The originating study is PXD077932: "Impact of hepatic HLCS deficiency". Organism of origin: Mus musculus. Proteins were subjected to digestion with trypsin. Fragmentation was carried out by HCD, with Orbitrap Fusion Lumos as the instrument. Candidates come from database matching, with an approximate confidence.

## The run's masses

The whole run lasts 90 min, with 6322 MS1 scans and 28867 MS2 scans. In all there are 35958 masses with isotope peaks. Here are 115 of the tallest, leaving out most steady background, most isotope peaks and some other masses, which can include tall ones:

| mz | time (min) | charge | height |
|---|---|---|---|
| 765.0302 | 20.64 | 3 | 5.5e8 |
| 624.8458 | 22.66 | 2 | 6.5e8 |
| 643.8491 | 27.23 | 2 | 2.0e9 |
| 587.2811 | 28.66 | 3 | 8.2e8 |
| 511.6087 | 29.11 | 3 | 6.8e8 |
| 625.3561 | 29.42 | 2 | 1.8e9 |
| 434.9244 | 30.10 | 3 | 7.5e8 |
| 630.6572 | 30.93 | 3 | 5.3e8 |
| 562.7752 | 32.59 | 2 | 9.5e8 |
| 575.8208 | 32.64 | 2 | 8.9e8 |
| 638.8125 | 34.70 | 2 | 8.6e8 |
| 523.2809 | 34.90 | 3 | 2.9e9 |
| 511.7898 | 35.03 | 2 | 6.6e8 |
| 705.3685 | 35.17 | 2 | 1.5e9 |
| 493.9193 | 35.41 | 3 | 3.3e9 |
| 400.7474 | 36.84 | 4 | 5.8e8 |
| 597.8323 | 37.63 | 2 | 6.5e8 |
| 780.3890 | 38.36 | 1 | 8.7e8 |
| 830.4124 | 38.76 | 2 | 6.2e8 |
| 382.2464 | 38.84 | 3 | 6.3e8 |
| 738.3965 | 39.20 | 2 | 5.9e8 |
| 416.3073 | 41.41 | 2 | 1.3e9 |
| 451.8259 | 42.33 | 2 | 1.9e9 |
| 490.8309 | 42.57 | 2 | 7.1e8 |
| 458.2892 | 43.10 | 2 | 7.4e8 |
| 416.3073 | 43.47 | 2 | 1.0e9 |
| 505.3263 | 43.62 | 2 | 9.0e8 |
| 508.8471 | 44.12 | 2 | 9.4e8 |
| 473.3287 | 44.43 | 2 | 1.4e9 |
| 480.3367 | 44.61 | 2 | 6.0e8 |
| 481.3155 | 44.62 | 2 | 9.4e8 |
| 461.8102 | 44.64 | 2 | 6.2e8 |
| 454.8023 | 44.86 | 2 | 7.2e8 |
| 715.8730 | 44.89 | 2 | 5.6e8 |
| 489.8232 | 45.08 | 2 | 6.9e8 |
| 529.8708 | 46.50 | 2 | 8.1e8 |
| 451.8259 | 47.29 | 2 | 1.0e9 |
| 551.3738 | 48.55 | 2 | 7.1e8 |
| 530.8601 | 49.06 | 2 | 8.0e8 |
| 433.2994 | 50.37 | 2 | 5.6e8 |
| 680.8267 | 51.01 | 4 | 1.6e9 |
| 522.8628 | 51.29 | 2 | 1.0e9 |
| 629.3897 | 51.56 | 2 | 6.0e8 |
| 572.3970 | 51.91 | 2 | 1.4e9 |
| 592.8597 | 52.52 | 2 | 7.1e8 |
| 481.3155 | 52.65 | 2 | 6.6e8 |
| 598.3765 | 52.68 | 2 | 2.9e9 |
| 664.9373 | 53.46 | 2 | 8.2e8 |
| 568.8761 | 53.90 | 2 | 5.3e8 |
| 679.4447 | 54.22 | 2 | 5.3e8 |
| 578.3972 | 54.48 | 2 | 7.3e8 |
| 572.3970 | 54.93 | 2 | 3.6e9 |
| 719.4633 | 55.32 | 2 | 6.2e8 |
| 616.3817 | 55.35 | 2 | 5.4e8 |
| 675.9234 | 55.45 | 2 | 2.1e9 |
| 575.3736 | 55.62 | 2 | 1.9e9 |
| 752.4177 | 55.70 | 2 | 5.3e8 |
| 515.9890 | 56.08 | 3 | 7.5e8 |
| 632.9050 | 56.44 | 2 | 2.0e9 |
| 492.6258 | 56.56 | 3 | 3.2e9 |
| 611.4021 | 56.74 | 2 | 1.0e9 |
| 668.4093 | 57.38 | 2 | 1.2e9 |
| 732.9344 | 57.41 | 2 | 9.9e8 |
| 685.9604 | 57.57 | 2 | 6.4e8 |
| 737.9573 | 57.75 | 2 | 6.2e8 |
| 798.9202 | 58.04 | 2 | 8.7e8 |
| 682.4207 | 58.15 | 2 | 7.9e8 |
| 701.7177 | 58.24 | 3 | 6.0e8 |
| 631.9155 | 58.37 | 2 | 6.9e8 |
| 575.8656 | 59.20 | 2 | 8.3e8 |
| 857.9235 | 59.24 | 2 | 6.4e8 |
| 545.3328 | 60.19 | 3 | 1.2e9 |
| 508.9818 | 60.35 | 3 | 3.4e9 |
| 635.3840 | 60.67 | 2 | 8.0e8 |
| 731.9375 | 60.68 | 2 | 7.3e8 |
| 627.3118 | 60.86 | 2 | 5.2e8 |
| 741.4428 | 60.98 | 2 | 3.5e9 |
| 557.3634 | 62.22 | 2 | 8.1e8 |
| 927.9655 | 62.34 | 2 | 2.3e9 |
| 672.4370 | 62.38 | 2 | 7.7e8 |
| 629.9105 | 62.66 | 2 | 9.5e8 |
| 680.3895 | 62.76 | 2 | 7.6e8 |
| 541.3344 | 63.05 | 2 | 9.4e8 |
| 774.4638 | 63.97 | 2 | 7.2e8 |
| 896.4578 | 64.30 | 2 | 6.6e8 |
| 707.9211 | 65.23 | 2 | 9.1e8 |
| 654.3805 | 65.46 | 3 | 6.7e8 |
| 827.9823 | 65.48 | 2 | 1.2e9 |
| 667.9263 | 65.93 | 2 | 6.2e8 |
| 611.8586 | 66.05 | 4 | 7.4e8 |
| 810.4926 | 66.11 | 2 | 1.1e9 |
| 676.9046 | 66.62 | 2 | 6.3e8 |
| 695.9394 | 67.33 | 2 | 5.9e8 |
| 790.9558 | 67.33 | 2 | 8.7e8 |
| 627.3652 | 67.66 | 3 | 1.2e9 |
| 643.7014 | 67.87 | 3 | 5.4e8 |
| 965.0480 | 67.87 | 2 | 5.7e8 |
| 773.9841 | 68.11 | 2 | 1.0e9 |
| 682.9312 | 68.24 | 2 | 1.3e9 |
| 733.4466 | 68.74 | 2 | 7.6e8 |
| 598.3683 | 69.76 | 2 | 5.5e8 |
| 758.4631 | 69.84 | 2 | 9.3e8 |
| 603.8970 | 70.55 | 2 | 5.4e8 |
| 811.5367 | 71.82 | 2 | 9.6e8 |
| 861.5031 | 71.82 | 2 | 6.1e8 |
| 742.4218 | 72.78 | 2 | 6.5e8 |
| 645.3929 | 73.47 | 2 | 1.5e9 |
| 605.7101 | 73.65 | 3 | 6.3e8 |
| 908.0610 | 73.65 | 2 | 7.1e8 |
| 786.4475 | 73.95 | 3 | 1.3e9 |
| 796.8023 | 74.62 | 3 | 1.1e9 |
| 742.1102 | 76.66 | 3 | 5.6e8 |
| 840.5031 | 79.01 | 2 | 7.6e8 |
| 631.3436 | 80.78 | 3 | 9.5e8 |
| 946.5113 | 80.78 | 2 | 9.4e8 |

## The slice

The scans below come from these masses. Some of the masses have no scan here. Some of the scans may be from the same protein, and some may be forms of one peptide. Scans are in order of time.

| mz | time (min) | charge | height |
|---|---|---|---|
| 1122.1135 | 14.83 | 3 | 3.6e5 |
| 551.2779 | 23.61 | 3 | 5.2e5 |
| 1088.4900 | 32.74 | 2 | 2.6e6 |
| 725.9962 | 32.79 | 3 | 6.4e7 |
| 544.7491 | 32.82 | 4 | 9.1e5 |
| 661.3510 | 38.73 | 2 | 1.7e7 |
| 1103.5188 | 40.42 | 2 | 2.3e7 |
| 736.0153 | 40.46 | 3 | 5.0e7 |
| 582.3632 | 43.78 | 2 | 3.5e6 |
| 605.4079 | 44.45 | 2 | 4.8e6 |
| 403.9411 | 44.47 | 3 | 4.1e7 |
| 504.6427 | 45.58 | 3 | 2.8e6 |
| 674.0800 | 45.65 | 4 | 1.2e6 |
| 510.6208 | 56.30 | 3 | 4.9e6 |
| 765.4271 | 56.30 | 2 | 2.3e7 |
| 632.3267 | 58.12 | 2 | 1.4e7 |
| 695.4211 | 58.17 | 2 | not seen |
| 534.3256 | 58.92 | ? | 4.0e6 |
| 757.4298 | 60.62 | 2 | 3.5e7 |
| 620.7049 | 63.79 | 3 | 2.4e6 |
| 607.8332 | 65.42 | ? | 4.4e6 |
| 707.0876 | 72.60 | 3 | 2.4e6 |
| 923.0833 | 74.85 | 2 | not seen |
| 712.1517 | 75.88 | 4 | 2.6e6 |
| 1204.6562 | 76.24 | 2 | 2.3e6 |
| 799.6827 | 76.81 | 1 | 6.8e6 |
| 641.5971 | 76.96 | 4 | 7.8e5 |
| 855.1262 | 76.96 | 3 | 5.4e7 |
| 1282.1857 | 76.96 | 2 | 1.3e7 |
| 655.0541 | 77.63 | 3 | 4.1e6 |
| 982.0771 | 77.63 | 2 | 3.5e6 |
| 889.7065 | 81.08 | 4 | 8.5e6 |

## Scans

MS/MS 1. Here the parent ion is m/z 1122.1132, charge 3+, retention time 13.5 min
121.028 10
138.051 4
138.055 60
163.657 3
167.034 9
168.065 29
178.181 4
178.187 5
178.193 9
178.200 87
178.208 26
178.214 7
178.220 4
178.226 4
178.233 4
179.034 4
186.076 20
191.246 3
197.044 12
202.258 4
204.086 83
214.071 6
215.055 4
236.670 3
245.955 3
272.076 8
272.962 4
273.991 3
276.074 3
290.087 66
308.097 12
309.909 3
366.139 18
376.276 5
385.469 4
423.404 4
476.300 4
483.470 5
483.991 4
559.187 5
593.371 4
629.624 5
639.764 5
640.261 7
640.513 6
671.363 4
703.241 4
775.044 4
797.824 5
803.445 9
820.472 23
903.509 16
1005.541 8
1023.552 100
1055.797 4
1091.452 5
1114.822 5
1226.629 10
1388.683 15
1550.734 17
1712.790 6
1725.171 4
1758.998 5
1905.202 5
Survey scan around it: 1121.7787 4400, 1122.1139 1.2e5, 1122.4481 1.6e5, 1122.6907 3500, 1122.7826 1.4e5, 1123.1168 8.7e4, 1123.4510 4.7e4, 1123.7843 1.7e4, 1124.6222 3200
Marked peaks: nothing assigned
ID: unidentified

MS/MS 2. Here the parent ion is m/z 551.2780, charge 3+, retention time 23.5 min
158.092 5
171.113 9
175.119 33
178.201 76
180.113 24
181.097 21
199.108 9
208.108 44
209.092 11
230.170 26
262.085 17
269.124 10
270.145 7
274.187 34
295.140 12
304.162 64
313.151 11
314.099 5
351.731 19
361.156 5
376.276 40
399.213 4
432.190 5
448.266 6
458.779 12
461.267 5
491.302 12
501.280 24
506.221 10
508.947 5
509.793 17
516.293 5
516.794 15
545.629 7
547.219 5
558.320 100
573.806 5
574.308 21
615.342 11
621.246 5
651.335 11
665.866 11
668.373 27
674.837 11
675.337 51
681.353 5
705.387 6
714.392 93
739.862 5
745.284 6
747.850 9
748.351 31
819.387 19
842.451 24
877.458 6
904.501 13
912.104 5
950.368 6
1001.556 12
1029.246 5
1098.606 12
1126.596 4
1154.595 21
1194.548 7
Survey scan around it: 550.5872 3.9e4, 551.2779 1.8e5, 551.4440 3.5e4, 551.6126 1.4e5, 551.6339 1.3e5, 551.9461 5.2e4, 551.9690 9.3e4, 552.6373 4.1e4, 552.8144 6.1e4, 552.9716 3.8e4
Marked peaks: 158.092 is y1-NH3; 175.119 is y1; 230.170 is intact tag; 304.162 is y2; 351.731 is b2 2+; 458.779 is b4 2+; 506.221 is y4; 516.293 is b5 2+; 573.806 is b6 2+; 621.246 is y5; 674.837 is b8 2+; 950.368 is y8
ID: [+229.1629]-K[+229.1629]DVDDDSDER (prob. 0.98)

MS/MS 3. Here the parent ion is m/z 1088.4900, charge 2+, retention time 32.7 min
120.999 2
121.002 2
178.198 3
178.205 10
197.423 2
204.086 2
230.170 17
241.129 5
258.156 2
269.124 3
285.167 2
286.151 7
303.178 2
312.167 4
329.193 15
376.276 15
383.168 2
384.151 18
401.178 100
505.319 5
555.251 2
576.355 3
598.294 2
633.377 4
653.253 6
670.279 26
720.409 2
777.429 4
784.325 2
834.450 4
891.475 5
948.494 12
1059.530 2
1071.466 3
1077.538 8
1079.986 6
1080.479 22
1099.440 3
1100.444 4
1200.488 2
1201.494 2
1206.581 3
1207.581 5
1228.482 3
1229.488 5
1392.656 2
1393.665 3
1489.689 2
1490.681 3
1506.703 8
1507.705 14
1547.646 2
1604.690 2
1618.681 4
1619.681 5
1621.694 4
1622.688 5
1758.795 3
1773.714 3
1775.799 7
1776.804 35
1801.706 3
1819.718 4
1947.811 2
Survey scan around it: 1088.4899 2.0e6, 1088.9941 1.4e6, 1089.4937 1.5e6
Marked peaks: 230.170 is intact tag; 258.156 is a2; 269.124 is b2-NH3; 286.151 is b2; 376.276 is y1; 383.168 is b3-H2O; 384.151 is b3-NH3; 401.178 is b3; 505.319 is y2; 555.251 is b5; 576.355 is y3; 633.377 is y4; 653.253 is b6-NH3; 670.279 is b6; 720.409 is y5; 777.429 is y6; 784.325 is b7; 834.450 is y7; 891.475 is y8; 948.494 is y9; 1059.530 is y10-H2O; 1077.538 is y10; 1079.986 is p-NH3 2+; 1099.440 is b9; 1100.444 is b9 isotope; 1200.488 is a10; 1201.494 is a10 isotope; 1206.581 is y11; 1228.482 is b10; 1392.656 is y12; 1393.665 is y12 isotope; 1506.703 is y13; 1604.690 is y14-NH3; 1775.799 is y16
ID: REDPGDNWEEGGGGSGAEK[+229.1629] (prob. 0.99)

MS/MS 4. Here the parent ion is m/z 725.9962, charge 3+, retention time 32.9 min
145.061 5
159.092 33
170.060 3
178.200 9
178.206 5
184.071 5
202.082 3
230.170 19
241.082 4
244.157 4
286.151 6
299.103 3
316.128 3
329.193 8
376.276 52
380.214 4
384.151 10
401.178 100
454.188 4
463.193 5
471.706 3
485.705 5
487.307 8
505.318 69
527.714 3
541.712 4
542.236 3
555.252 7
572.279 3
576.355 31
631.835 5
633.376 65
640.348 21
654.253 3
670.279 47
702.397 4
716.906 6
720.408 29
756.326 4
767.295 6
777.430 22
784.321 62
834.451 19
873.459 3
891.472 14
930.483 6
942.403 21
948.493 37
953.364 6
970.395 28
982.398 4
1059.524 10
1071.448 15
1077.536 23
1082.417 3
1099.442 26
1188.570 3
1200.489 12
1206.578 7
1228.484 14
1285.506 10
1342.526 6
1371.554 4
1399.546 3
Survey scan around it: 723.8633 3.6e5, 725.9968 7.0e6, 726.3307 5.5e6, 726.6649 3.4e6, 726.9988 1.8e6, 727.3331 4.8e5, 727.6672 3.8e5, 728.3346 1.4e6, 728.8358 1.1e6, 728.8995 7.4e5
The same neutral mass as scan 3, at another charge and at about the same time. Recurring here: that scan's y4, y5, y6, y7, y8, y9, y10 and y11.
Marked peaks: 145.061 is internal-GS; 159.092 is Imm-W; 184.071 is internal-GGS-H2O; 202.082 is internal-GGS; 230.170 is intact tag; 244.157 is y2-H2O 2+; 286.151 is b2; 316.128 is internal-WE; 376.276 is y1; 380.214 is y6-H2O 2+; 384.151 is b3-NH3; 401.178 is b3; 485.705 is b8 2+; 487.307 is y2-H2O; 505.318 is y2; 541.712 is b9-NH3 2+; 555.252 is b5; 576.355 is y3; 633.376 is y4; 670.279 is b6; 702.397 is y5-H2O; 720.408 is y5; 756.326 is a7; 767.295 is b7-NH3; 777.430 is y6; 784.321 is b7; 834.451 is y7; 873.459 is y8-H2O; 891.472 is y8; 930.483 is y9-H2O; 942.403 is a8; 948.493 is y9; 970.395 is b8; 1059.524 is y10-H2O; 1071.448 is a9; 1077.536 is y10; 1082.417 is b9-NH3; 1099.442 is b9; 1188.570 is y11-H2O; 1200.489 is a10; 1206.578 is y11; 1228.484 is b10; 1285.506 is b11; 1342.526 is b12; 1371.554 is a13; 1399.546 is b13
ID: REDPGDNWEEGGGGSGAEK[+229.1629] (prob. 0.99)

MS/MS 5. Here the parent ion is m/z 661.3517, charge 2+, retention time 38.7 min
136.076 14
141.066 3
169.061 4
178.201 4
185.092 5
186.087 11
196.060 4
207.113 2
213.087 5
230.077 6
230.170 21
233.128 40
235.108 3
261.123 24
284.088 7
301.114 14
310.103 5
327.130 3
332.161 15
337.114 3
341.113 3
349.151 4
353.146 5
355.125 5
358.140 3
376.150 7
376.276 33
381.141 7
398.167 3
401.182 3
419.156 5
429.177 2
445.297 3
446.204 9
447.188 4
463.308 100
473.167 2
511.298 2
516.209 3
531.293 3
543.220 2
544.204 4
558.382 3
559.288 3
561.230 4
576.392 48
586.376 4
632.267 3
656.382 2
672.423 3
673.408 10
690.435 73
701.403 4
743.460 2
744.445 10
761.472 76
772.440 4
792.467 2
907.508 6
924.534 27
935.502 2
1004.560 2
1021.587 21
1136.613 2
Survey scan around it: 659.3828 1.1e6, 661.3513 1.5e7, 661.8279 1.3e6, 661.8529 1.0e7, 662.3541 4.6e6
Marked peaks: 136.076 is Imm-Y; 169.061 is b2-NH3; 185.092 is internal-DP-CO; 186.087 is b2; 207.113 is internal-YA-CO; 213.087 is internal-DP; 230.077 is internal-ND; 230.170 is intact tag; 233.128 is internal-PY-CO; 235.108 is internal-YA; 261.123 is internal-PY; 284.088 is b3-NH3; 301.114 is b3; 327.130 is internal-NDP; 332.161 is internal-PYA; 349.151 is internal-YAN; 376.150 is internal-DPY; 376.276 is y1; 381.141 is b4-NH3; 398.167 is b4; 445.297 is y2-H2O; 446.204 is internal-PYAN; 447.188 is internal-DPYA; 463.308 is y2; 511.298 is y7 2+; 543.220 is b5-H2O; 544.204 is b5-NH3; 558.382 is y3-H2O; 559.288 is internal-PYANL; 561.230 is b5; 576.392 is y3; 632.267 is b6; 672.423 is y4-H2O; 673.408 is y4-NH3; 690.435 is y4; 743.460 is y5-H2O; 744.445 is y5-NH3; 761.472 is y5; 907.508 is y6-NH3; 924.534 is y6; 1004.560 is y7-NH3; 1021.587 is y7; 1136.613 is y8
ID: ANDPYANLSK[+229.1629] (prob. 0.99)

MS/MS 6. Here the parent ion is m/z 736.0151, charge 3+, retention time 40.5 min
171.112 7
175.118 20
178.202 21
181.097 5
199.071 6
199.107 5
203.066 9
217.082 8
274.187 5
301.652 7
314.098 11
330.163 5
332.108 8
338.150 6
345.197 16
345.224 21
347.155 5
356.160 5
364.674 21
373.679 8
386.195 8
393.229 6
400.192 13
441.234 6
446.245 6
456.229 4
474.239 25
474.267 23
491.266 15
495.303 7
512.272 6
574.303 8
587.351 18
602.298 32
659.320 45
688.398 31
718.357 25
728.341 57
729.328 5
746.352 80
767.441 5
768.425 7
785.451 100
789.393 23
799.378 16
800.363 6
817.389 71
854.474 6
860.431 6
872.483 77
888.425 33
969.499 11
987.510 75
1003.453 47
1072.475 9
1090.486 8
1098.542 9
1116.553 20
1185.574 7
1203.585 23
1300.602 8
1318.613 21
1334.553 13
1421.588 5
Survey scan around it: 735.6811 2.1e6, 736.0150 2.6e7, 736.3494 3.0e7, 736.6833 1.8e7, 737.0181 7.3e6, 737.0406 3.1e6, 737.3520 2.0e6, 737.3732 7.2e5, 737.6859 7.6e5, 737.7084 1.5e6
Marked peaks: 171.112 is internal-AV; 175.118 is y1; 181.097 is internal-PT-H2O; 199.071 is internal-SE-H2O; 199.107 is internal-PT; 203.066 is internal-DS; 217.082 is internal-SE; 274.187 is y2; 314.098 is internal-DSE-H2O; 332.108 is internal-DSE; 345.197 is b1; 345.224 is y3; 393.229 is y7 2+; 441.234 is internal-PTIE; 446.245 is a2; 456.229 is b2-H2O; 474.239 is b2; 474.267 is y4; 512.272 is internal-PTIEA; 574.303 is a3; 587.351 is y5; 602.298 is b3; 659.320 is b4; 688.398 is y6; 718.357 is a5; 728.341 is b5-H2O; 729.328 is b5-NH3; 746.352 is b5; 767.441 is y7-H2O; 768.425 is y7-NH3; 785.451 is y7; 789.393 is a6; 799.378 is b6-H2O; 800.363 is b6-NH3; 817.389 is b6; 854.474 is y8-H2O; 860.431 is a7; 872.483 is y8; 888.425 is b7; 969.499 is y9-H2O; 987.510 is y9; 1003.453 is b8; 1072.475 is b9-H2O; 1090.486 is b9; 1098.542 is y10-H2O; 1116.553 is y10; 1185.574 is y11-H2O; 1203.585 is y11; 1300.602 is y12-H2O; 1318.613 is y12; 1334.553 is b11; 1421.588 is b12
ID: [+229.1629]-DEQGSAADSEDSPTIEAVR (prob. 0.99)

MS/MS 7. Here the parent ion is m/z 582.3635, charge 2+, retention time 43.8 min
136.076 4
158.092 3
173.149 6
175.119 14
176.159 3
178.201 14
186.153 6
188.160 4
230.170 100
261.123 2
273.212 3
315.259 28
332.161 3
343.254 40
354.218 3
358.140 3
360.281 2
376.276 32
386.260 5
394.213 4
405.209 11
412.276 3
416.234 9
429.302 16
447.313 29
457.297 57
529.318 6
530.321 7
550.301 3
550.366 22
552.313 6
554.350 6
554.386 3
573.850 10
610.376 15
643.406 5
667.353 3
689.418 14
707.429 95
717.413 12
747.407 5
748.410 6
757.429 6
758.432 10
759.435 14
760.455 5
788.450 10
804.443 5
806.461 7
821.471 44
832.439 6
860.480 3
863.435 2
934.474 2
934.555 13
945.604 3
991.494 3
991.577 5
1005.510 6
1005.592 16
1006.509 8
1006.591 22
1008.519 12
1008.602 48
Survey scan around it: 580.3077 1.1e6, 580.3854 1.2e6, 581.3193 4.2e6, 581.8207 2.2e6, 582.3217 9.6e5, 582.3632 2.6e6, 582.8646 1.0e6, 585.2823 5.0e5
Marked peaks: nothing assigned
ID: no reliable match

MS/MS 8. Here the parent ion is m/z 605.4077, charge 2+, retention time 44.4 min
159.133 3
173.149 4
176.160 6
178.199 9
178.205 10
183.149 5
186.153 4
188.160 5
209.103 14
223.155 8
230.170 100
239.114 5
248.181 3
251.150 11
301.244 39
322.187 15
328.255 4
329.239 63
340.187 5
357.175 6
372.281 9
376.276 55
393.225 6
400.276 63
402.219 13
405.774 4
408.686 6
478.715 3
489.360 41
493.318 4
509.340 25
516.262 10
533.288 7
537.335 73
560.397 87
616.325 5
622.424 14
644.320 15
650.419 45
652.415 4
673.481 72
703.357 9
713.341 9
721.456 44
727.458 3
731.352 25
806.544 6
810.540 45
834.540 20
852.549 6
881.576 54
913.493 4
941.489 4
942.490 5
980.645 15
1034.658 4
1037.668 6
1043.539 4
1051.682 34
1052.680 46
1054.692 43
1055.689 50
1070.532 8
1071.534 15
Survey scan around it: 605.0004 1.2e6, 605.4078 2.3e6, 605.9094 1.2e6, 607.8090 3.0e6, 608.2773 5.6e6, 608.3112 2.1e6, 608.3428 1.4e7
Marked peaks: 209.103 is internal-AH; 223.155 is internal-HL-CO; 230.170 is intact tag; 251.150 is internal-HL; 301.244 is a1; 322.187 is internal-AHL; 329.239 is b1; 372.281 is a2; 376.276 is y1; 393.225 is internal-AHLA; 400.276 is b2; 405.774 is y5 2+; 489.360 is y2; 509.340 is a3; 537.335 is b3; 560.397 is y3; 622.424 is a4; 650.419 is b4; 673.481 is y4; 721.456 is b5; 806.544 is a6; 810.540 is y5; 834.540 is b6; 881.576 is y6
ID: [+229.1629]-VAHLALK[+229.1629] (prob. 0.99)

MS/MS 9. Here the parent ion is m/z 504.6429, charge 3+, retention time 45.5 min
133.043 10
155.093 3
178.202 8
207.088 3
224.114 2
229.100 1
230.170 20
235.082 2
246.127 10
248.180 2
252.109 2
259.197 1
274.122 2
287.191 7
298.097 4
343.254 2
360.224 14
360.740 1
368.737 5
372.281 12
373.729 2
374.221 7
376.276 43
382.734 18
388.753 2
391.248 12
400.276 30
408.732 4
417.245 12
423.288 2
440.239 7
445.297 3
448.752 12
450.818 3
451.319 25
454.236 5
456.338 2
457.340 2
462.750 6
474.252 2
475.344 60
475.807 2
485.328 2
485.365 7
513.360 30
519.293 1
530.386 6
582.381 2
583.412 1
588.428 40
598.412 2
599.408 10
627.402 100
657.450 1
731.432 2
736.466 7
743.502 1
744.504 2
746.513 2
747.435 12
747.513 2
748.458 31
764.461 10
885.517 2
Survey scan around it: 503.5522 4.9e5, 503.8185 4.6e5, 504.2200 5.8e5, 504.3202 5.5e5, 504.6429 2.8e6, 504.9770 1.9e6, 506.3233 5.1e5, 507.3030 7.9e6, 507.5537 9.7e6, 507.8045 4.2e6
Marked peaks: 133.043 is Imm-C(cam); 224.114 is internal-NH-CO; 230.170 is intact tag; 246.127 is internal-C[+57.0215]I-CO; 252.109 is internal-NH; 259.197 is a1; 274.122 is internal-C[+57.0215]I; 287.191 is b1; 298.097 is internal-HC[+57.0215]; 372.281 is a2; 373.729 is b5-H2O 2+; 374.221 is b5-NH3 2+; 376.276 is y1; 382.734 is b5 2+; 400.276 is b2; 454.236 is b6-NH3 2+; 462.750 is b6 2+; 475.344 is y2; 485.365 is a3; 513.360 is b3; 519.293 is b7 2+; 588.428 is y3; 599.408 is a4; 627.402 is b4; 731.432 is y4-NH3; 736.466 is a5; 747.435 is b5-NH3; 748.458 is y4; 764.461 is b5; 885.517 is y5
ID: [+229.1629]-GLINHC[+57.0215]IVK[+229.1629] (prob. 0.99)

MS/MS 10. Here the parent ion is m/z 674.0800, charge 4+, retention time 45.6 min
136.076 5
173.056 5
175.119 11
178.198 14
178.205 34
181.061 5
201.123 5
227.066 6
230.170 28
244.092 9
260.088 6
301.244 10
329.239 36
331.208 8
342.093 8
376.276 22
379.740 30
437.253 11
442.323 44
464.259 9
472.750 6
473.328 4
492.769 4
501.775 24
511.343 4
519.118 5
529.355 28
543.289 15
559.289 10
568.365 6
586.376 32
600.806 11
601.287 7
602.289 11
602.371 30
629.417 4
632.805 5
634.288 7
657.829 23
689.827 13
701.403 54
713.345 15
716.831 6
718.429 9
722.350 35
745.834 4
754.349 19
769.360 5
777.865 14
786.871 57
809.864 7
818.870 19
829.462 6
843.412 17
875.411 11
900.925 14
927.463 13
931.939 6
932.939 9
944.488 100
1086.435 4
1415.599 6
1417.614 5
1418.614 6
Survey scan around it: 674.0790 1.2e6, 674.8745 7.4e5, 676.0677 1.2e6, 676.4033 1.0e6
Marked peaks: 173.056 is internal-GD; 201.123 is internal-IS; 230.170 is intact tag; 244.092 is internal-DQ; 260.088 is internal-SGD; 301.244 is a1; 329.239 is b1; 376.276 is y1; 379.740 is y4 2+; 437.253 is y5 2+; 442.323 is b2; 492.769 is y6-H2O 2+; 501.775 is y6 2+; 511.343 is b3-H2O; 529.355 is b3; 559.289 is y7 2+; 568.365 is b4-H2O; 586.376 is b4; 600.806 is y8-CH4SO 2+; 602.371 is y3; 632.805 is y8 2+; 657.829 is y9-CH4SO 2+; 689.827 is y9 2+; 701.403 is b5; 722.350 is y10-CH4SO 2+; 745.834 is y10-NH3 2+; 754.349 is y10 2+; 786.871 is y11-CH4SO 2+; 809.864 is y11-H2O 2+; 818.870 is y11 2+; 829.462 is b6; 843.412 is y12-CH4SO 2+; 875.411 is y12 2+; 927.463 is b7-NH3; 944.488 is b7
ID: [+229.1629]-VISGDQDLEENM[+15.9949]DEDRPEK[+229.1629] (prob. 0.99)

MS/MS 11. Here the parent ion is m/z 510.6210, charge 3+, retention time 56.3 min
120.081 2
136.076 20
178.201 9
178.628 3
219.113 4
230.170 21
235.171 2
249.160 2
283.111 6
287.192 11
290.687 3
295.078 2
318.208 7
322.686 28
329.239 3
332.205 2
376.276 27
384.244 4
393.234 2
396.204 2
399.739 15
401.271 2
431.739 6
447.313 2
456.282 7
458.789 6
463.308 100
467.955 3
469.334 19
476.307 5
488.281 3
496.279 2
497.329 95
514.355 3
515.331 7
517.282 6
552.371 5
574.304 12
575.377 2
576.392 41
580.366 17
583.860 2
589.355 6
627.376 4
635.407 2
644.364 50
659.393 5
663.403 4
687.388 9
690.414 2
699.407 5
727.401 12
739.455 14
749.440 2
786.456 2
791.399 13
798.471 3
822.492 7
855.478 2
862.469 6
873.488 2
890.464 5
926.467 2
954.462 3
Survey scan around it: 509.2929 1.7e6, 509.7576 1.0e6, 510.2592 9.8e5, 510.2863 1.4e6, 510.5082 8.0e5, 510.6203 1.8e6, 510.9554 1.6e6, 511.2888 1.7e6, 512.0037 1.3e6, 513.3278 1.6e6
Marked peaks: 136.076 is Imm-Y; 230.170 is intact tag; 287.192 is b1; 295.078 is internal-M[+15.9949]M[+15.9949]; 376.276 is y1; 384.244 is b2; 463.308 is y2; 469.334 is a3; 497.329 is b3; 576.392 is y3; 580.366 is b4-CH4SO; 644.364 is b4; 727.401 is b5-CH4SO; 739.455 is y4; 791.399 is b5; 822.492 is y5-CH4SO; 890.464 is b6-CH4SO; 926.467 is a6; 954.462 is b6
ID: [+229.1629]-GPLM[+15.9949]M[+15.9949]YISK[+229.1629] (prob. 0.99)

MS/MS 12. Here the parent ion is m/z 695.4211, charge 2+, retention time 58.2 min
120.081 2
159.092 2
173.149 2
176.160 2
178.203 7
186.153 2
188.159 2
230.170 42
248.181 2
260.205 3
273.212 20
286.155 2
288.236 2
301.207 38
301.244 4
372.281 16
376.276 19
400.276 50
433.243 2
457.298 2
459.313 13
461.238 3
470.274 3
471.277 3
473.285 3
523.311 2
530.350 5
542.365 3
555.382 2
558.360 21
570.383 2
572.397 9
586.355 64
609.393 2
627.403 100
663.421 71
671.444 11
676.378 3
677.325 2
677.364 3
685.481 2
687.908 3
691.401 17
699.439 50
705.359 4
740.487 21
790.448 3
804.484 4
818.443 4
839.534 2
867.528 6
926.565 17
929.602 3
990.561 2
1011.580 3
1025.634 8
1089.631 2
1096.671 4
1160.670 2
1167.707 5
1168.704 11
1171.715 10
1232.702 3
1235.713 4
Marked peaks: 159.092 is Imm-W; 230.170 is intact tag; 273.212 is a1; 286.155 is internal-VW; 301.207 is b1; 372.281 is a2; 376.276 is y1; 400.276 is b2; 459.313 is y2-CH4SO; 523.311 is y2; 530.350 is y3-CH4SO; 558.360 is a3; 586.355 is b3; 627.403 is y4-CH4SO; 663.421 is p-CH4SO 2+; 671.444 is a4; 691.401 is y4; 699.439 is b4; 740.487 is y5-CH4SO; 804.484 is y5; 839.534 is a6; 867.528 is b6; 926.565 is y6-CH4SO; 990.561 is y6; 1025.634 is y7-CH4SO; 1089.631 is y7
ID: [+229.1629]-AVWLPAM[+15.9949]K[+229.1629] (prob. 0.99)

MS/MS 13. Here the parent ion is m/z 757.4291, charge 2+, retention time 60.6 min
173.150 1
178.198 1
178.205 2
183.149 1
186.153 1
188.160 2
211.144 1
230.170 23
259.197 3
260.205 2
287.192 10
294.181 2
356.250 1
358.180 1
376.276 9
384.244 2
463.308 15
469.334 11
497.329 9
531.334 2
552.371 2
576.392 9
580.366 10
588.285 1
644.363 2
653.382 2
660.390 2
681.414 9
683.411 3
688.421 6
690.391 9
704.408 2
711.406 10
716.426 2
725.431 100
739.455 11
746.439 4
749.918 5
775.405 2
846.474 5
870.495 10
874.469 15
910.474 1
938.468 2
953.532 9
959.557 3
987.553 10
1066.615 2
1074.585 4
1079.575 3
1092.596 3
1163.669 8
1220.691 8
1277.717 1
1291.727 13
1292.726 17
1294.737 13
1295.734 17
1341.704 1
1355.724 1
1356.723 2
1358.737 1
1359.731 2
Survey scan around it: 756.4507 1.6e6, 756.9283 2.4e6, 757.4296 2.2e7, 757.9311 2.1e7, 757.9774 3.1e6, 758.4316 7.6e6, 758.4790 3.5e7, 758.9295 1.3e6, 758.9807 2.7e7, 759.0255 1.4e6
Compared with scan 11, this peptide measures about 16.00 Da lighter. Recurring here: scan 11's b1, b2, b3, b4, y1, y2, y3 and y4. Moved by the same mass: scan 11's b5 to 775.405, b6 to 938.468.
Marked peaks: 230.170 is intact tag; 259.197 is a1; 287.192 is b1; 356.250 is a2; 358.180 is internal-PLM[+15.9949]; 376.276 is y1; 384.244 is b2; 463.308 is y2; 469.334 is a3; 497.329 is b3; 576.392 is y3; 580.366 is b4-CH4SO; 644.363 is b4; 711.406 is b5-CH4SO; 725.431 is p-CH4SO 2+; 739.455 is y4; 775.405 is b5; 870.495 is y5; 874.469 is b6-CH4SO; 910.474 is a6; 938.468 is b6; 953.532 is y6-CH4SO; 987.553 is b7-CH4SO; 1066.615 is y7-CH4SO; 1074.585 is b8-CH4SO; 1163.669 is y8-CH4SO
ID: [+229.1629]-GPLM[+15.9949]MYISK[+229.1629] (prob. 0.99)

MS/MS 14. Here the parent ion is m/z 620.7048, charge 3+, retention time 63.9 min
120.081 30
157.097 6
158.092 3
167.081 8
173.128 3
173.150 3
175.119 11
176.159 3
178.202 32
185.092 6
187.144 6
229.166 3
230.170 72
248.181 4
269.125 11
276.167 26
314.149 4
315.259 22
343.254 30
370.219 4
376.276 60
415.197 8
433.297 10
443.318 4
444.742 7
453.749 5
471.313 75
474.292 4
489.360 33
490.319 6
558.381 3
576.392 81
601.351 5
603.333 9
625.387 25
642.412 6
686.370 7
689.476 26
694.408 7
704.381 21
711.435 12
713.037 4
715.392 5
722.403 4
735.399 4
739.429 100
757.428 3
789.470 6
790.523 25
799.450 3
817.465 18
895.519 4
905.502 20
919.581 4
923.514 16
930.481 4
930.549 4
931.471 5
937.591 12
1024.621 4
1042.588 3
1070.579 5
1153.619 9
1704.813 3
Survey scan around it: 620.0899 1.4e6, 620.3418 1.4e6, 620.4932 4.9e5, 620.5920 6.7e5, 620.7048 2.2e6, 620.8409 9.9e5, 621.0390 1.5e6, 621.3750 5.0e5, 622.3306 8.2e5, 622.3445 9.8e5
Marked peaks: 120.081 is Imm-F; 157.097 is internal-PS-CO; 167.081 is internal-PS-H2O; 185.092 is internal-PS; 230.170 is intact tag; 269.125 is internal-PGN; 315.259 is a1; 343.254 is b1; 376.276 is y1; 443.318 is a2; 471.313 is b2; 489.360 is y2; 558.381 is y3-H2O; 576.392 is y3; 625.387 is b4; 689.476 is y4; 711.435 is a5; 722.403 is b5-NH3; 739.429 is b5; 790.523 is y5; 895.519 is a7; 905.502 is b7-H2O; 919.581 is y6-H2O; 923.514 is b7; 930.549 is p 2+; 937.591 is y6; 1024.621 is y7; 1042.588 is a8; 1070.579 is b8; 1153.619 is b9-H2O
ID: [+229.1629]-IQPGNPSFTLSLK[+229.1629] (prob. 0.99)

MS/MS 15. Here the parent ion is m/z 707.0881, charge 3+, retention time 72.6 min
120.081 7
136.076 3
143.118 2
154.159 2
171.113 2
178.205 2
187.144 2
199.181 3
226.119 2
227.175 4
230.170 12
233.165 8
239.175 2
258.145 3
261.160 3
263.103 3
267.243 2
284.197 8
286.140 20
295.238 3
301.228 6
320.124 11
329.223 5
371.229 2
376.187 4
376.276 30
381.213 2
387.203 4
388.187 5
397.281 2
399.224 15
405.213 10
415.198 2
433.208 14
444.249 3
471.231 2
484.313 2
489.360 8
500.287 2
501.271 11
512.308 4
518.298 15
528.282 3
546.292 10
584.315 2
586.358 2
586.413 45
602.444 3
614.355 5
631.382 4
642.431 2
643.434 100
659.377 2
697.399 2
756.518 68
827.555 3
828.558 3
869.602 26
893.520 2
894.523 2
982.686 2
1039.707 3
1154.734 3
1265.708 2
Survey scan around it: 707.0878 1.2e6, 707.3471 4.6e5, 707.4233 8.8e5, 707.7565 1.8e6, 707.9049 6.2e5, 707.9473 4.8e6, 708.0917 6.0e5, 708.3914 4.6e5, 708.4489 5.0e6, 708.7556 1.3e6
Marked peaks: 120.081 is Imm-F; 136.076 is Imm-Y; 230.170 is intact tag; 376.276 is y1; 471.231 is b5; 489.360 is y2; 584.315 is b6; 602.444 is y3; 697.399 is b7; 827.555 is y5; 828.558 is y5 isotope; 893.520 is b9-H2O; 894.523 is b9-H2O isotope
ID: RAGADIIITYFAPQLLK[+229.1629] (prob. 0.80); alternatively something else (prob. 0.20)

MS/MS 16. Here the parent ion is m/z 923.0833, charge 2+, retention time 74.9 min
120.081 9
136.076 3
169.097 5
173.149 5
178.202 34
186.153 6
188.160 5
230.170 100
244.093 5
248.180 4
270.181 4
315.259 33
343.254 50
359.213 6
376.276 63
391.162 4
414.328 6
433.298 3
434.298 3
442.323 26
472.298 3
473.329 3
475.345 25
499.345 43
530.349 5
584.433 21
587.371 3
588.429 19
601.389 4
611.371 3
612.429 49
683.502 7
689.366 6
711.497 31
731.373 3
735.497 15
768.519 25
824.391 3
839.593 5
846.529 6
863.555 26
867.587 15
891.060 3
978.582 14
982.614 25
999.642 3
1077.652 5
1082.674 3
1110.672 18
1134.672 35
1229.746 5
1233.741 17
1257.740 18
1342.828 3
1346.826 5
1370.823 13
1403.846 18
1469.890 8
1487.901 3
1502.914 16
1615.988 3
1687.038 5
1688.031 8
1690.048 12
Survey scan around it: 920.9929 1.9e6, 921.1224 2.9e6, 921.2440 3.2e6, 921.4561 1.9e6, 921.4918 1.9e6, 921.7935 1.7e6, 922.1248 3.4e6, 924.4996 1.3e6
Marked peaks: 120.081 is Imm-F; 230.170 is intact tag; 244.093 is internal-DQ; 270.181 is internal-VGL; 315.259 is a1; 343.254 is b1; 376.276 is y1; 391.162 is internal-DQF; 414.328 is a2; 442.323 is b2; 475.345 is y2; 499.345 is b3; 584.433 is a4; 588.429 is y3; 612.429 is b4; 683.502 is a5; 711.497 is b5; 735.497 is y4; 768.519 is b6; 839.593 is a7; 846.529 is y5-NH3; 863.555 is y5; 867.587 is b7; 978.582 is y6; 982.614 is b8; 1077.652 is y7; 1082.674 is a9; 1110.672 is b9; 1134.672 is y8; 1229.746 is a10; 1233.741 is y9; 1257.740 is b10; 1342.828 is a11; 1346.826 is y10; 1370.823 is b11; 1403.846 is y11; 1469.890 is b12; 1502.914 is y12
ID: [+229.1629]-IVGLVGVDQFLVK[+229.1629] (prob. 0.99)

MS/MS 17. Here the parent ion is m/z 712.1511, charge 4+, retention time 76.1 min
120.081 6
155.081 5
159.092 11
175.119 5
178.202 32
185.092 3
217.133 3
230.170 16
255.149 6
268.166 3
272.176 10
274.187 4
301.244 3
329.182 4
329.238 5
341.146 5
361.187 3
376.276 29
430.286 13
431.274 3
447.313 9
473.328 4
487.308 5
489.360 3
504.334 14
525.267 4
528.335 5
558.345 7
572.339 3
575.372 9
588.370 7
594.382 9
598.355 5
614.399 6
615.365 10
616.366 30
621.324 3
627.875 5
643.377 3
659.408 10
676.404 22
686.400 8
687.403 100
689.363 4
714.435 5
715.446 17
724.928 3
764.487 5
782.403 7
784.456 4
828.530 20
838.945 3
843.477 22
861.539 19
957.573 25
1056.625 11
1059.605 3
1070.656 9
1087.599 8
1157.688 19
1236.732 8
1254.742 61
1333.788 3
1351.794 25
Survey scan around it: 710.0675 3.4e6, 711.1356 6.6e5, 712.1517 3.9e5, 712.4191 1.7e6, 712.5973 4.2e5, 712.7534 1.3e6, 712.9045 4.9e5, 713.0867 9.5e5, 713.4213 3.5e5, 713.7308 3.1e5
Marked peaks: 159.092 is Imm-W; 230.170 is intact tag; 272.176 is a2; 376.276 is y1; 487.308 is y2-NH3; 504.334 is y2; 558.345 is y3-NH3; 575.372 is y3; 838.945 is b15 2+; 1056.625 is y8; 1059.605 is y17-NH3 2+
ID: WLPAGDALLQM[+15.9949]ITIHLPSPVTAQK[+229.1629] (prob. 0.55); alternatively something else (prob. 0.45)

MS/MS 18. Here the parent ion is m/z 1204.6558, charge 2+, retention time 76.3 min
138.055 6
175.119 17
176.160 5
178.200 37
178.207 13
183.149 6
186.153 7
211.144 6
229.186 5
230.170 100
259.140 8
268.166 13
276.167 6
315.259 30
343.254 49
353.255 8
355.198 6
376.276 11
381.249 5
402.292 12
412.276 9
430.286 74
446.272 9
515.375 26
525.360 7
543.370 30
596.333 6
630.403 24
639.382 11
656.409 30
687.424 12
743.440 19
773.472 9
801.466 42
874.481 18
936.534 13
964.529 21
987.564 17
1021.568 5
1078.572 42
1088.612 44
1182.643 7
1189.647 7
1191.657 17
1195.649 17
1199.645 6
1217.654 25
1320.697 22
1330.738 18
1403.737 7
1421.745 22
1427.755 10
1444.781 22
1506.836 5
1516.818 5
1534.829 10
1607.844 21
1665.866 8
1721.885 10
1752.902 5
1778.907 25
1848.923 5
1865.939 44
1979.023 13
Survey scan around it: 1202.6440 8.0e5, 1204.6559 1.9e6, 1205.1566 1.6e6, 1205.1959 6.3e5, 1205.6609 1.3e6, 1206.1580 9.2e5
Marked peaks: 175.119 is y1; 183.149 is internal-PL-CO; 211.144 is internal-PL; 230.170 is intact tag; 259.140 is y2-NH3; 268.166 is internal-PLG; 276.167 is y2; 315.259 is a1; 343.254 is b1; 355.198 is internal-SPLG; 381.249 is internal-PLGI; 402.292 is a2; 412.276 is b2-H2O; 430.286 is b2; 446.272 is y4; 515.375 is a3; 525.360 is b3-H2O; 543.370 is b3; 630.403 is b4; 639.382 is y6-NH3; 656.409 is y6; 687.424 is b5; 743.440 is y7; 773.472 is a6; 801.466 is b6; 874.481 is y8; 936.534 is a7; 964.529 is b7; 987.564 is y9; 1078.572 is b8; 1088.612 is y10; 1191.657 is b9; 1195.649 is p-H2O 2+; 1199.645 is y11-H2O; 1217.654 is y11; 1320.697 is b10; 1330.738 is y12; 1403.737 is b11-H2O; 1421.745 is b11; 1427.755 is y13-NH3; 1444.781 is y13; 1506.836 is a12; 1516.818 is b12-H2O; 1534.829 is b12; 1607.844 is y14; 1665.866 is b13; 1721.885 is y15; 1752.902 is b14; 1778.907 is y16; 1848.923 is y17-NH3; 1865.939 is y17; 1979.023 is y18
ID: [+229.1629]-LSISGNYNLETLMSPLGITR (prob. 0.99)

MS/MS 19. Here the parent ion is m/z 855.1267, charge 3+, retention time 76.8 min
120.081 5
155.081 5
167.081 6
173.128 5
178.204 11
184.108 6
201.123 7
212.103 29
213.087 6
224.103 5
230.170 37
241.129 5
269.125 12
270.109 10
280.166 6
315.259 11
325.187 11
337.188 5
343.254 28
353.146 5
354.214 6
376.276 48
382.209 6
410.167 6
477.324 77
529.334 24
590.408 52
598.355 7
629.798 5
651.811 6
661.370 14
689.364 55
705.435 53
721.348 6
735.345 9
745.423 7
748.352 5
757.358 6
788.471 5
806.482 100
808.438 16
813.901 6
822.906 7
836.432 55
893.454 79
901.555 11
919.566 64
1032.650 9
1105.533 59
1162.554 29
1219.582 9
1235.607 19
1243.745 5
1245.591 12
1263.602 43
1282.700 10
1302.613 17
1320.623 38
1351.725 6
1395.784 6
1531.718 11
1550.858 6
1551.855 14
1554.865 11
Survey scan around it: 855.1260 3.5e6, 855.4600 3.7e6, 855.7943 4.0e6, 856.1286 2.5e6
Marked peaks: 120.081 is Imm-F; 155.081 is internal-GP; 184.108 is internal-PN-CO; 212.103 is internal-PN; 213.087 is internal-PD; 230.170 is intact tag; 269.125 is internal-GPN; 270.109 is internal-GPD; 315.259 is a1; 325.187 is internal-PNI; 343.254 is b1; 376.276 is y1; 382.209 is internal-GPNI; 477.324 is y2; 529.334 is b2; 590.408 is y3; 661.370 is a3; 689.364 is b3; 705.435 is y4; 788.471 is y5-H2O; 806.482 is y5; 808.438 is a4; 836.432 is b4; 893.454 is b5; 901.555 is y6-H2O; 919.566 is y6; 1032.650 is y7; 1105.533 is b7; 1162.554 is b8; 1235.607 is a9; 1243.745 is y9; 1245.591 is b9-H2O; 1263.602 is b9; 1302.613 is b10-H2O; 1320.623 is b10; 1531.718 is b12
ID: [+229.1629]-IWC[+57.0215]FGPDGTGPNILTDITK[+229.1629] (prob. 0.99)

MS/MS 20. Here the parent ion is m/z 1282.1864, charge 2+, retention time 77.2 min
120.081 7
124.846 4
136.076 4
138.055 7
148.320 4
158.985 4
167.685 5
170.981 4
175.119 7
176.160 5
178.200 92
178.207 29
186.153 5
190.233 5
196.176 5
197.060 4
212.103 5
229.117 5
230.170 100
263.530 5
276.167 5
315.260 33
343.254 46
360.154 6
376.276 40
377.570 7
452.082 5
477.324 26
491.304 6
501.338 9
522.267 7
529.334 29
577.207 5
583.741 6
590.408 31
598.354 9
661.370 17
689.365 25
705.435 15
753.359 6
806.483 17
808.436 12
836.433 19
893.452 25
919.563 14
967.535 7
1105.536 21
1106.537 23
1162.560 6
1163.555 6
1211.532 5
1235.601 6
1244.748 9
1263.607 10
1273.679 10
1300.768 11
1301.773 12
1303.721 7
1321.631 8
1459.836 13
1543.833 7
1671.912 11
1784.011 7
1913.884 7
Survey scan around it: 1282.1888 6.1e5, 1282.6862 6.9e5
The same neutral mass as scan 19, in a different charge state and at about the same time. Shared peaks include that scan's b8, b9, y1, y2, y3, y4, y5 and y6.
Marked peaks: 120.081 is Imm-F; 212.103 is internal-PN; 229.117 is internal-DI; 230.170 is intact tag; 315.260 is a1; 343.254 is b1; 376.276 is y1; 477.324 is y2; 501.338 is a2; 529.334 is b2; 590.408 is y3; 661.370 is a3; 689.365 is b3; 705.435 is y4; 806.483 is y5; 808.436 is a4; 836.433 is b4; 893.452 is b5; 919.563 is y6; 1105.536 is b7; 1106.537 is b7 isotope; 1162.560 is b8; 1163.555 is b8 isotope; 1235.601 is a9; 1263.607 is b9; 1273.679 is p-NH3 2+; 1300.768 is y10; 1301.773 is y10 isotope
ID: [+229.1629]-IWC[+57.0215]FGPDGTGPNILTDITK[+229.1629] (prob. 0.99)

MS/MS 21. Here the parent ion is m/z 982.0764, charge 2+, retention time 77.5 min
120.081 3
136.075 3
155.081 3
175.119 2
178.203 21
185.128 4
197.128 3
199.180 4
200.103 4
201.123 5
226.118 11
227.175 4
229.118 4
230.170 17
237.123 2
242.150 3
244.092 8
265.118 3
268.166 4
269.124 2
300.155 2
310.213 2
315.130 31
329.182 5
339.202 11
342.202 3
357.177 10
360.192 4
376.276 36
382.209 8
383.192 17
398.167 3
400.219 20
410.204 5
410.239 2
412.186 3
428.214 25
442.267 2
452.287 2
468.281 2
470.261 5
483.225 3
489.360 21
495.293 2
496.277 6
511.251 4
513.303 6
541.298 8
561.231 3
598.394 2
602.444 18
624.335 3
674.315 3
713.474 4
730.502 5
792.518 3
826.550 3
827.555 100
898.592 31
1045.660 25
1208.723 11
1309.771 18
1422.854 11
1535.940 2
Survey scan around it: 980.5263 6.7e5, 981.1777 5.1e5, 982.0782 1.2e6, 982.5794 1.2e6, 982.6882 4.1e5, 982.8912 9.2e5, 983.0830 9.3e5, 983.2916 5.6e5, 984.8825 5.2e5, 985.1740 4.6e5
Marked peaks: 120.081 is Imm-F; 136.075 is Imm-Y; 199.180 is internal-II-CO; 200.103 is b3; 201.123 is internal-DI-CO; 226.118 is internal-PQ; 227.175 is internal-II; 229.118 is internal-DI; 230.170 is intact tag; 237.123 is internal-TY-CO; 242.150 is internal-QL; 244.092 is internal-GAD; 265.118 is internal-TY; 300.155 is internal-ADI; 315.130 is b4; 339.202 is internal-PQL; 342.202 is internal-DII; 357.177 is internal-GADI; 376.276 is y1; 400.219 is a5; 410.204 is b5-H2O; 410.239 is internal-APQL; 412.186 is internal-TYF; 428.214 is b5; 452.287 is internal-PQLL; 483.225 is internal-TYFA; 489.360 is y2; 513.303 is a6; 541.298 is b6; 602.444 is y3; 713.474 is y4-NH3; 730.502 is y4; 827.555 is y5; 898.592 is y6; 1045.660 is y7; 1208.723 is y8; 1309.771 is y9; 1422.854 is y10; 1535.940 is y11
ID: AGADIIITYFAPQLLK[+229.1629] (prob. 0.99)

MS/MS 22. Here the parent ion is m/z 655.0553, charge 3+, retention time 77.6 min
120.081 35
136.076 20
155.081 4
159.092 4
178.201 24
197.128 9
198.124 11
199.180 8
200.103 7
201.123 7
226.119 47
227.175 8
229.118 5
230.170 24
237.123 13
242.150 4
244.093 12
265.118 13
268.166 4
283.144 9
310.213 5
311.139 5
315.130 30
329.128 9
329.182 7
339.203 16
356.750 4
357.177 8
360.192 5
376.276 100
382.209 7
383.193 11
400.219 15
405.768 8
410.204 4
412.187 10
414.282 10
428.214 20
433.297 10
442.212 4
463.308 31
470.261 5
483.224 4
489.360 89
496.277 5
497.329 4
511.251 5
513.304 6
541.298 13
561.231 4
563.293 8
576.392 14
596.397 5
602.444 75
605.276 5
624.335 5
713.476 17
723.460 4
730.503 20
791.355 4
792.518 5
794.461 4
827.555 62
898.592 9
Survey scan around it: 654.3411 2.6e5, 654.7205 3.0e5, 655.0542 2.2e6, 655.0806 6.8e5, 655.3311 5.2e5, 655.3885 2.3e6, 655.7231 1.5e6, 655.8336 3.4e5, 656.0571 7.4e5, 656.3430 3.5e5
Same neutral mass as scan 21, in a different charge state and at about the same time. Shared peaks include that scan's b5, b6, y1, y2, y3, y4, y5 and y6.
Marked peaks: 120.081 is Imm-F; 136.076 is Imm-Y; 198.124 is internal-PQ-CO; 199.180 is internal-II-CO; 200.103 is b3; 201.123 is internal-DI-CO; 226.119 is internal-PQ; 227.175 is internal-II; 229.118 is internal-DI; 230.170 is intact tag; 237.123 is internal-TY-CO; 242.150 is internal-QL; 244.093 is internal-GAD; 265.118 is internal-TY; 283.144 is internal-YF-CO; 311.139 is internal-YF; 315.130 is b4; 339.203 is internal-PQL; 357.177 is internal-GADI; 376.276 is y1; 400.219 is a5; 405.768 is y5-NH3 2+; 410.204 is b5-H2O; 412.187 is internal-TYF; 414.282 is y5 2+; 428.214 is b5; 483.224 is internal-TYFA; 489.360 is y2; 513.304 is a6; 541.298 is b6; 602.444 is y3; 713.476 is y4-NH3; 730.503 is y4; 827.555 is y5; 898.592 is y6
ID: AGADIIITYFAPQLLK[+229.1629] (prob. 0.99)

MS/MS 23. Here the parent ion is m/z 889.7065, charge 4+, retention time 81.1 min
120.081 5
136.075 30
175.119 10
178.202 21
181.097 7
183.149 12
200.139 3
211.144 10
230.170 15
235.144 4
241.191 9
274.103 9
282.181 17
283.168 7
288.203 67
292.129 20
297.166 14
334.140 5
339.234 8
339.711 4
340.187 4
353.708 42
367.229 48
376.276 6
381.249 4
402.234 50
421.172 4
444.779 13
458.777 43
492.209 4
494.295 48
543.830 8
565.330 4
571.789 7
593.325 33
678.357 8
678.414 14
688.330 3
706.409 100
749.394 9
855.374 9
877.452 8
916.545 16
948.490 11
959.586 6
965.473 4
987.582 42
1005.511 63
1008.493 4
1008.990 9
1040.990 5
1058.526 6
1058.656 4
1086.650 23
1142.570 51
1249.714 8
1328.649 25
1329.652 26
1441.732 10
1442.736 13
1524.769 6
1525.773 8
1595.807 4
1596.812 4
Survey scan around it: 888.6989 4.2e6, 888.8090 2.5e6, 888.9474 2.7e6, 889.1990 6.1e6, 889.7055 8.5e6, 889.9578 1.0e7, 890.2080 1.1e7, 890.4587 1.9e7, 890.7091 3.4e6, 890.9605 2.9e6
Marked peaks: 120.081 is Imm-F; 136.075 is Imm-Y; 175.119 is y1; 183.149 is internal-LP-CO; 211.144 is internal-LP; 230.170 is intact tag; 274.103 is internal-SGE; 282.181 is internal-PLA; 288.203 is y2; 292.129 is internal-YQ; 297.166 is b3 2+; 334.140 is internal-GEF; 339.234 is a1; 340.187 is internal-PEL; 353.708 is b4 2+; 367.229 is b1; 381.249 is internal-PLAV; 402.234 is b5 2+; 421.172 is internal-SGEF; 458.777 is b6 2+; 494.295 is b7 2+; 543.830 is b8 2+; 565.330 is a3; 571.789 is y11 2+; 593.325 is b3; 678.357 is y6; 678.414 is a4; 706.409 is b4; 749.394 is y7; 877.452 is y8; 916.545 is b6; 948.490 is y9; 959.586 is a7; 987.582 is b7; 1005.511 is y10; 1058.656 is a8; 1086.650 is b8; 1142.570 is y11; 1249.714 is b9; 1328.649 is y12; 1329.652 is y12 isotope; 1441.732 is y13; 1442.736 is y13 isotope; 1524.769 is y14-CH4SO; 1525.773 is y14-CH4SO isotope; 1595.807 is y15-CH4SO; 1596.812 is y15-CH4SO isotope
ID: [+229.1629]-HPELPLAVYQVSGEFAM[+15.9949]LWHGAQAGAFDLR (prob. 0.99)

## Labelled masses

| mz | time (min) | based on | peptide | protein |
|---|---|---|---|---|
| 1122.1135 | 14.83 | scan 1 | unlabelled | - |
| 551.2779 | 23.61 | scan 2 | [+229.1629]-K[+229.1629]DVDDDSDER | Abcf1 |
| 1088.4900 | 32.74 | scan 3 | REDPGDNWEEGGGGSGAEK[+229.1629] | Cdv3 |
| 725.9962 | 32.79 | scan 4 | REDPGDNWEEGGGGSGAEK[+229.1629] | Cdv3 |
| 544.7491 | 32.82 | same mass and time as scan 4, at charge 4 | REDPGDNWEEGGGGSGAEK[+229.1629] | Cdv3 |
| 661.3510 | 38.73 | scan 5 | ANDPYANLSK[+229.1629] | Abcf1 |
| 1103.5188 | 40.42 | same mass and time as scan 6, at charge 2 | [+229.1629]-DEQGSAADSEDSPTIEAVR | Alad |
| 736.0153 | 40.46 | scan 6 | [+229.1629]-DEQGSAADSEDSPTIEAVR | Alad |
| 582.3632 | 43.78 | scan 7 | unlabelled | - |
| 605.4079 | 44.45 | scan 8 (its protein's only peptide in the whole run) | [+229.1629]-VAHLALK[+229.1629] | Psmd4 (rests on one peptide) |
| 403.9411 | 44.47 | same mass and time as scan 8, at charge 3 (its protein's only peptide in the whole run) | [+229.1629]-VAHLALK[+229.1629] | Psmd4 (rests on one peptide) |
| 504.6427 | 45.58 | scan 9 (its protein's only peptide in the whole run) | [+229.1629]-GLINHC[+57.0215]IVK[+229.1629] | Serpina10 (rests on one peptide) |
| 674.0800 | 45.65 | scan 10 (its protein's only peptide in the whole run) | [+229.1629]-VISGDQDLEENM[+15.9949]DEDRPEK[+229.1629] | Nudcd1 (rests on one peptide) |
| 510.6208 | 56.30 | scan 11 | [+229.1629]-GPLM[+15.9949]M[+15.9949]YISK[+229.1629] | Eef2 |
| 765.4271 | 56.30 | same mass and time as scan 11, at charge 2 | [+229.1629]-GPLM[+15.9949]M[+15.9949]YISK[+229.1629] | Eef2 |
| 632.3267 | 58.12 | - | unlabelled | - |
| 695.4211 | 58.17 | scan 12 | [+229.1629]-AVWLPAM[+15.9949]K[+229.1629] | Ap1b1 |
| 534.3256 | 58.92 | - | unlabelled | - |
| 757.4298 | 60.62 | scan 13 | [+229.1629]-GPLM[+15.9949]MYISK[+229.1629] | Eef2 |
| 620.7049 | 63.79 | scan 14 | [+229.1629]-IQPGNPSFTLSLK[+229.1629] | Ap1b1 |
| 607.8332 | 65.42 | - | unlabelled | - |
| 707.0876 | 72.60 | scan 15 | RAGADIIITYFAPQLLK[+229.1629] (uncertain) | Alad, if the peptide is right |
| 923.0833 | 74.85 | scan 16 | [+229.1629]-IVGLVGVDQFLVK[+229.1629] | Eef2 |
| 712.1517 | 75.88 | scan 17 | WLPAGDALLQM[+15.9949]ITIHLPSPVTAQK[+229.1629] (uncertain) | Eef2, if the peptide is right |
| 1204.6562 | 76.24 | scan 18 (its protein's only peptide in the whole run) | [+229.1629]-LSISGNYNLETLMSPLGITR | Serpina1e (rests on one peptide) |
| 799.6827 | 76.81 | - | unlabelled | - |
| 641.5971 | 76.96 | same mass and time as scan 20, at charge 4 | [+229.1629]-IWC[+57.0215]FGPDGTGPNILTDITK[+229.1629] | Eef2 |
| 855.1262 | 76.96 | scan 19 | [+229.1629]-IWC[+57.0215]FGPDGTGPNILTDITK[+229.1629] | Eef2 |
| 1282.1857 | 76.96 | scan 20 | [+229.1629]-IWC[+57.0215]FGPDGTGPNILTDITK[+229.1629] | Eef2 |
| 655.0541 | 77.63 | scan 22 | AGADIIITYFAPQLLK[+229.1629] | Alad |
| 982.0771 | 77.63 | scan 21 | AGADIIITYFAPQLLK[+229.1629] | Alad |
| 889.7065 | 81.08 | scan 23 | [+229.1629]-HPELPLAVYQVSGEFAM[+15.9949]LWHGAQAGAFDLR | Alad |

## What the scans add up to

- Scans 2 and 5: 2 peptides of ATP-binding cassette sub-family F member 1 (Abcf1, Q6P542). These scans cover residues 84-93 and 238-247 of its 837 residues.
- Scans 6, 21, 22 and 23: 3 peptides of Delta-aminolevulinic acid dehydratase (Alad, P10518). These scans cover residues 88-106, 268-297 and 310-325 of its 330 residues. Scan 15 may belong here too.
- Scans 11, 13, 16, 19 and 20: 3 peptides of Elongation factor 2 (Eef2, P58252). These scans cover residues 392-400, 469-481 and 649-667 of its 858 residues. Scan 17 may belong here too.
- Scans 12 and 14: 2 peptides of AP-1 complex subunit beta-1 (Ap1b1, O35643). These scans cover residues 718-725 and 911-923 of its 943 residues.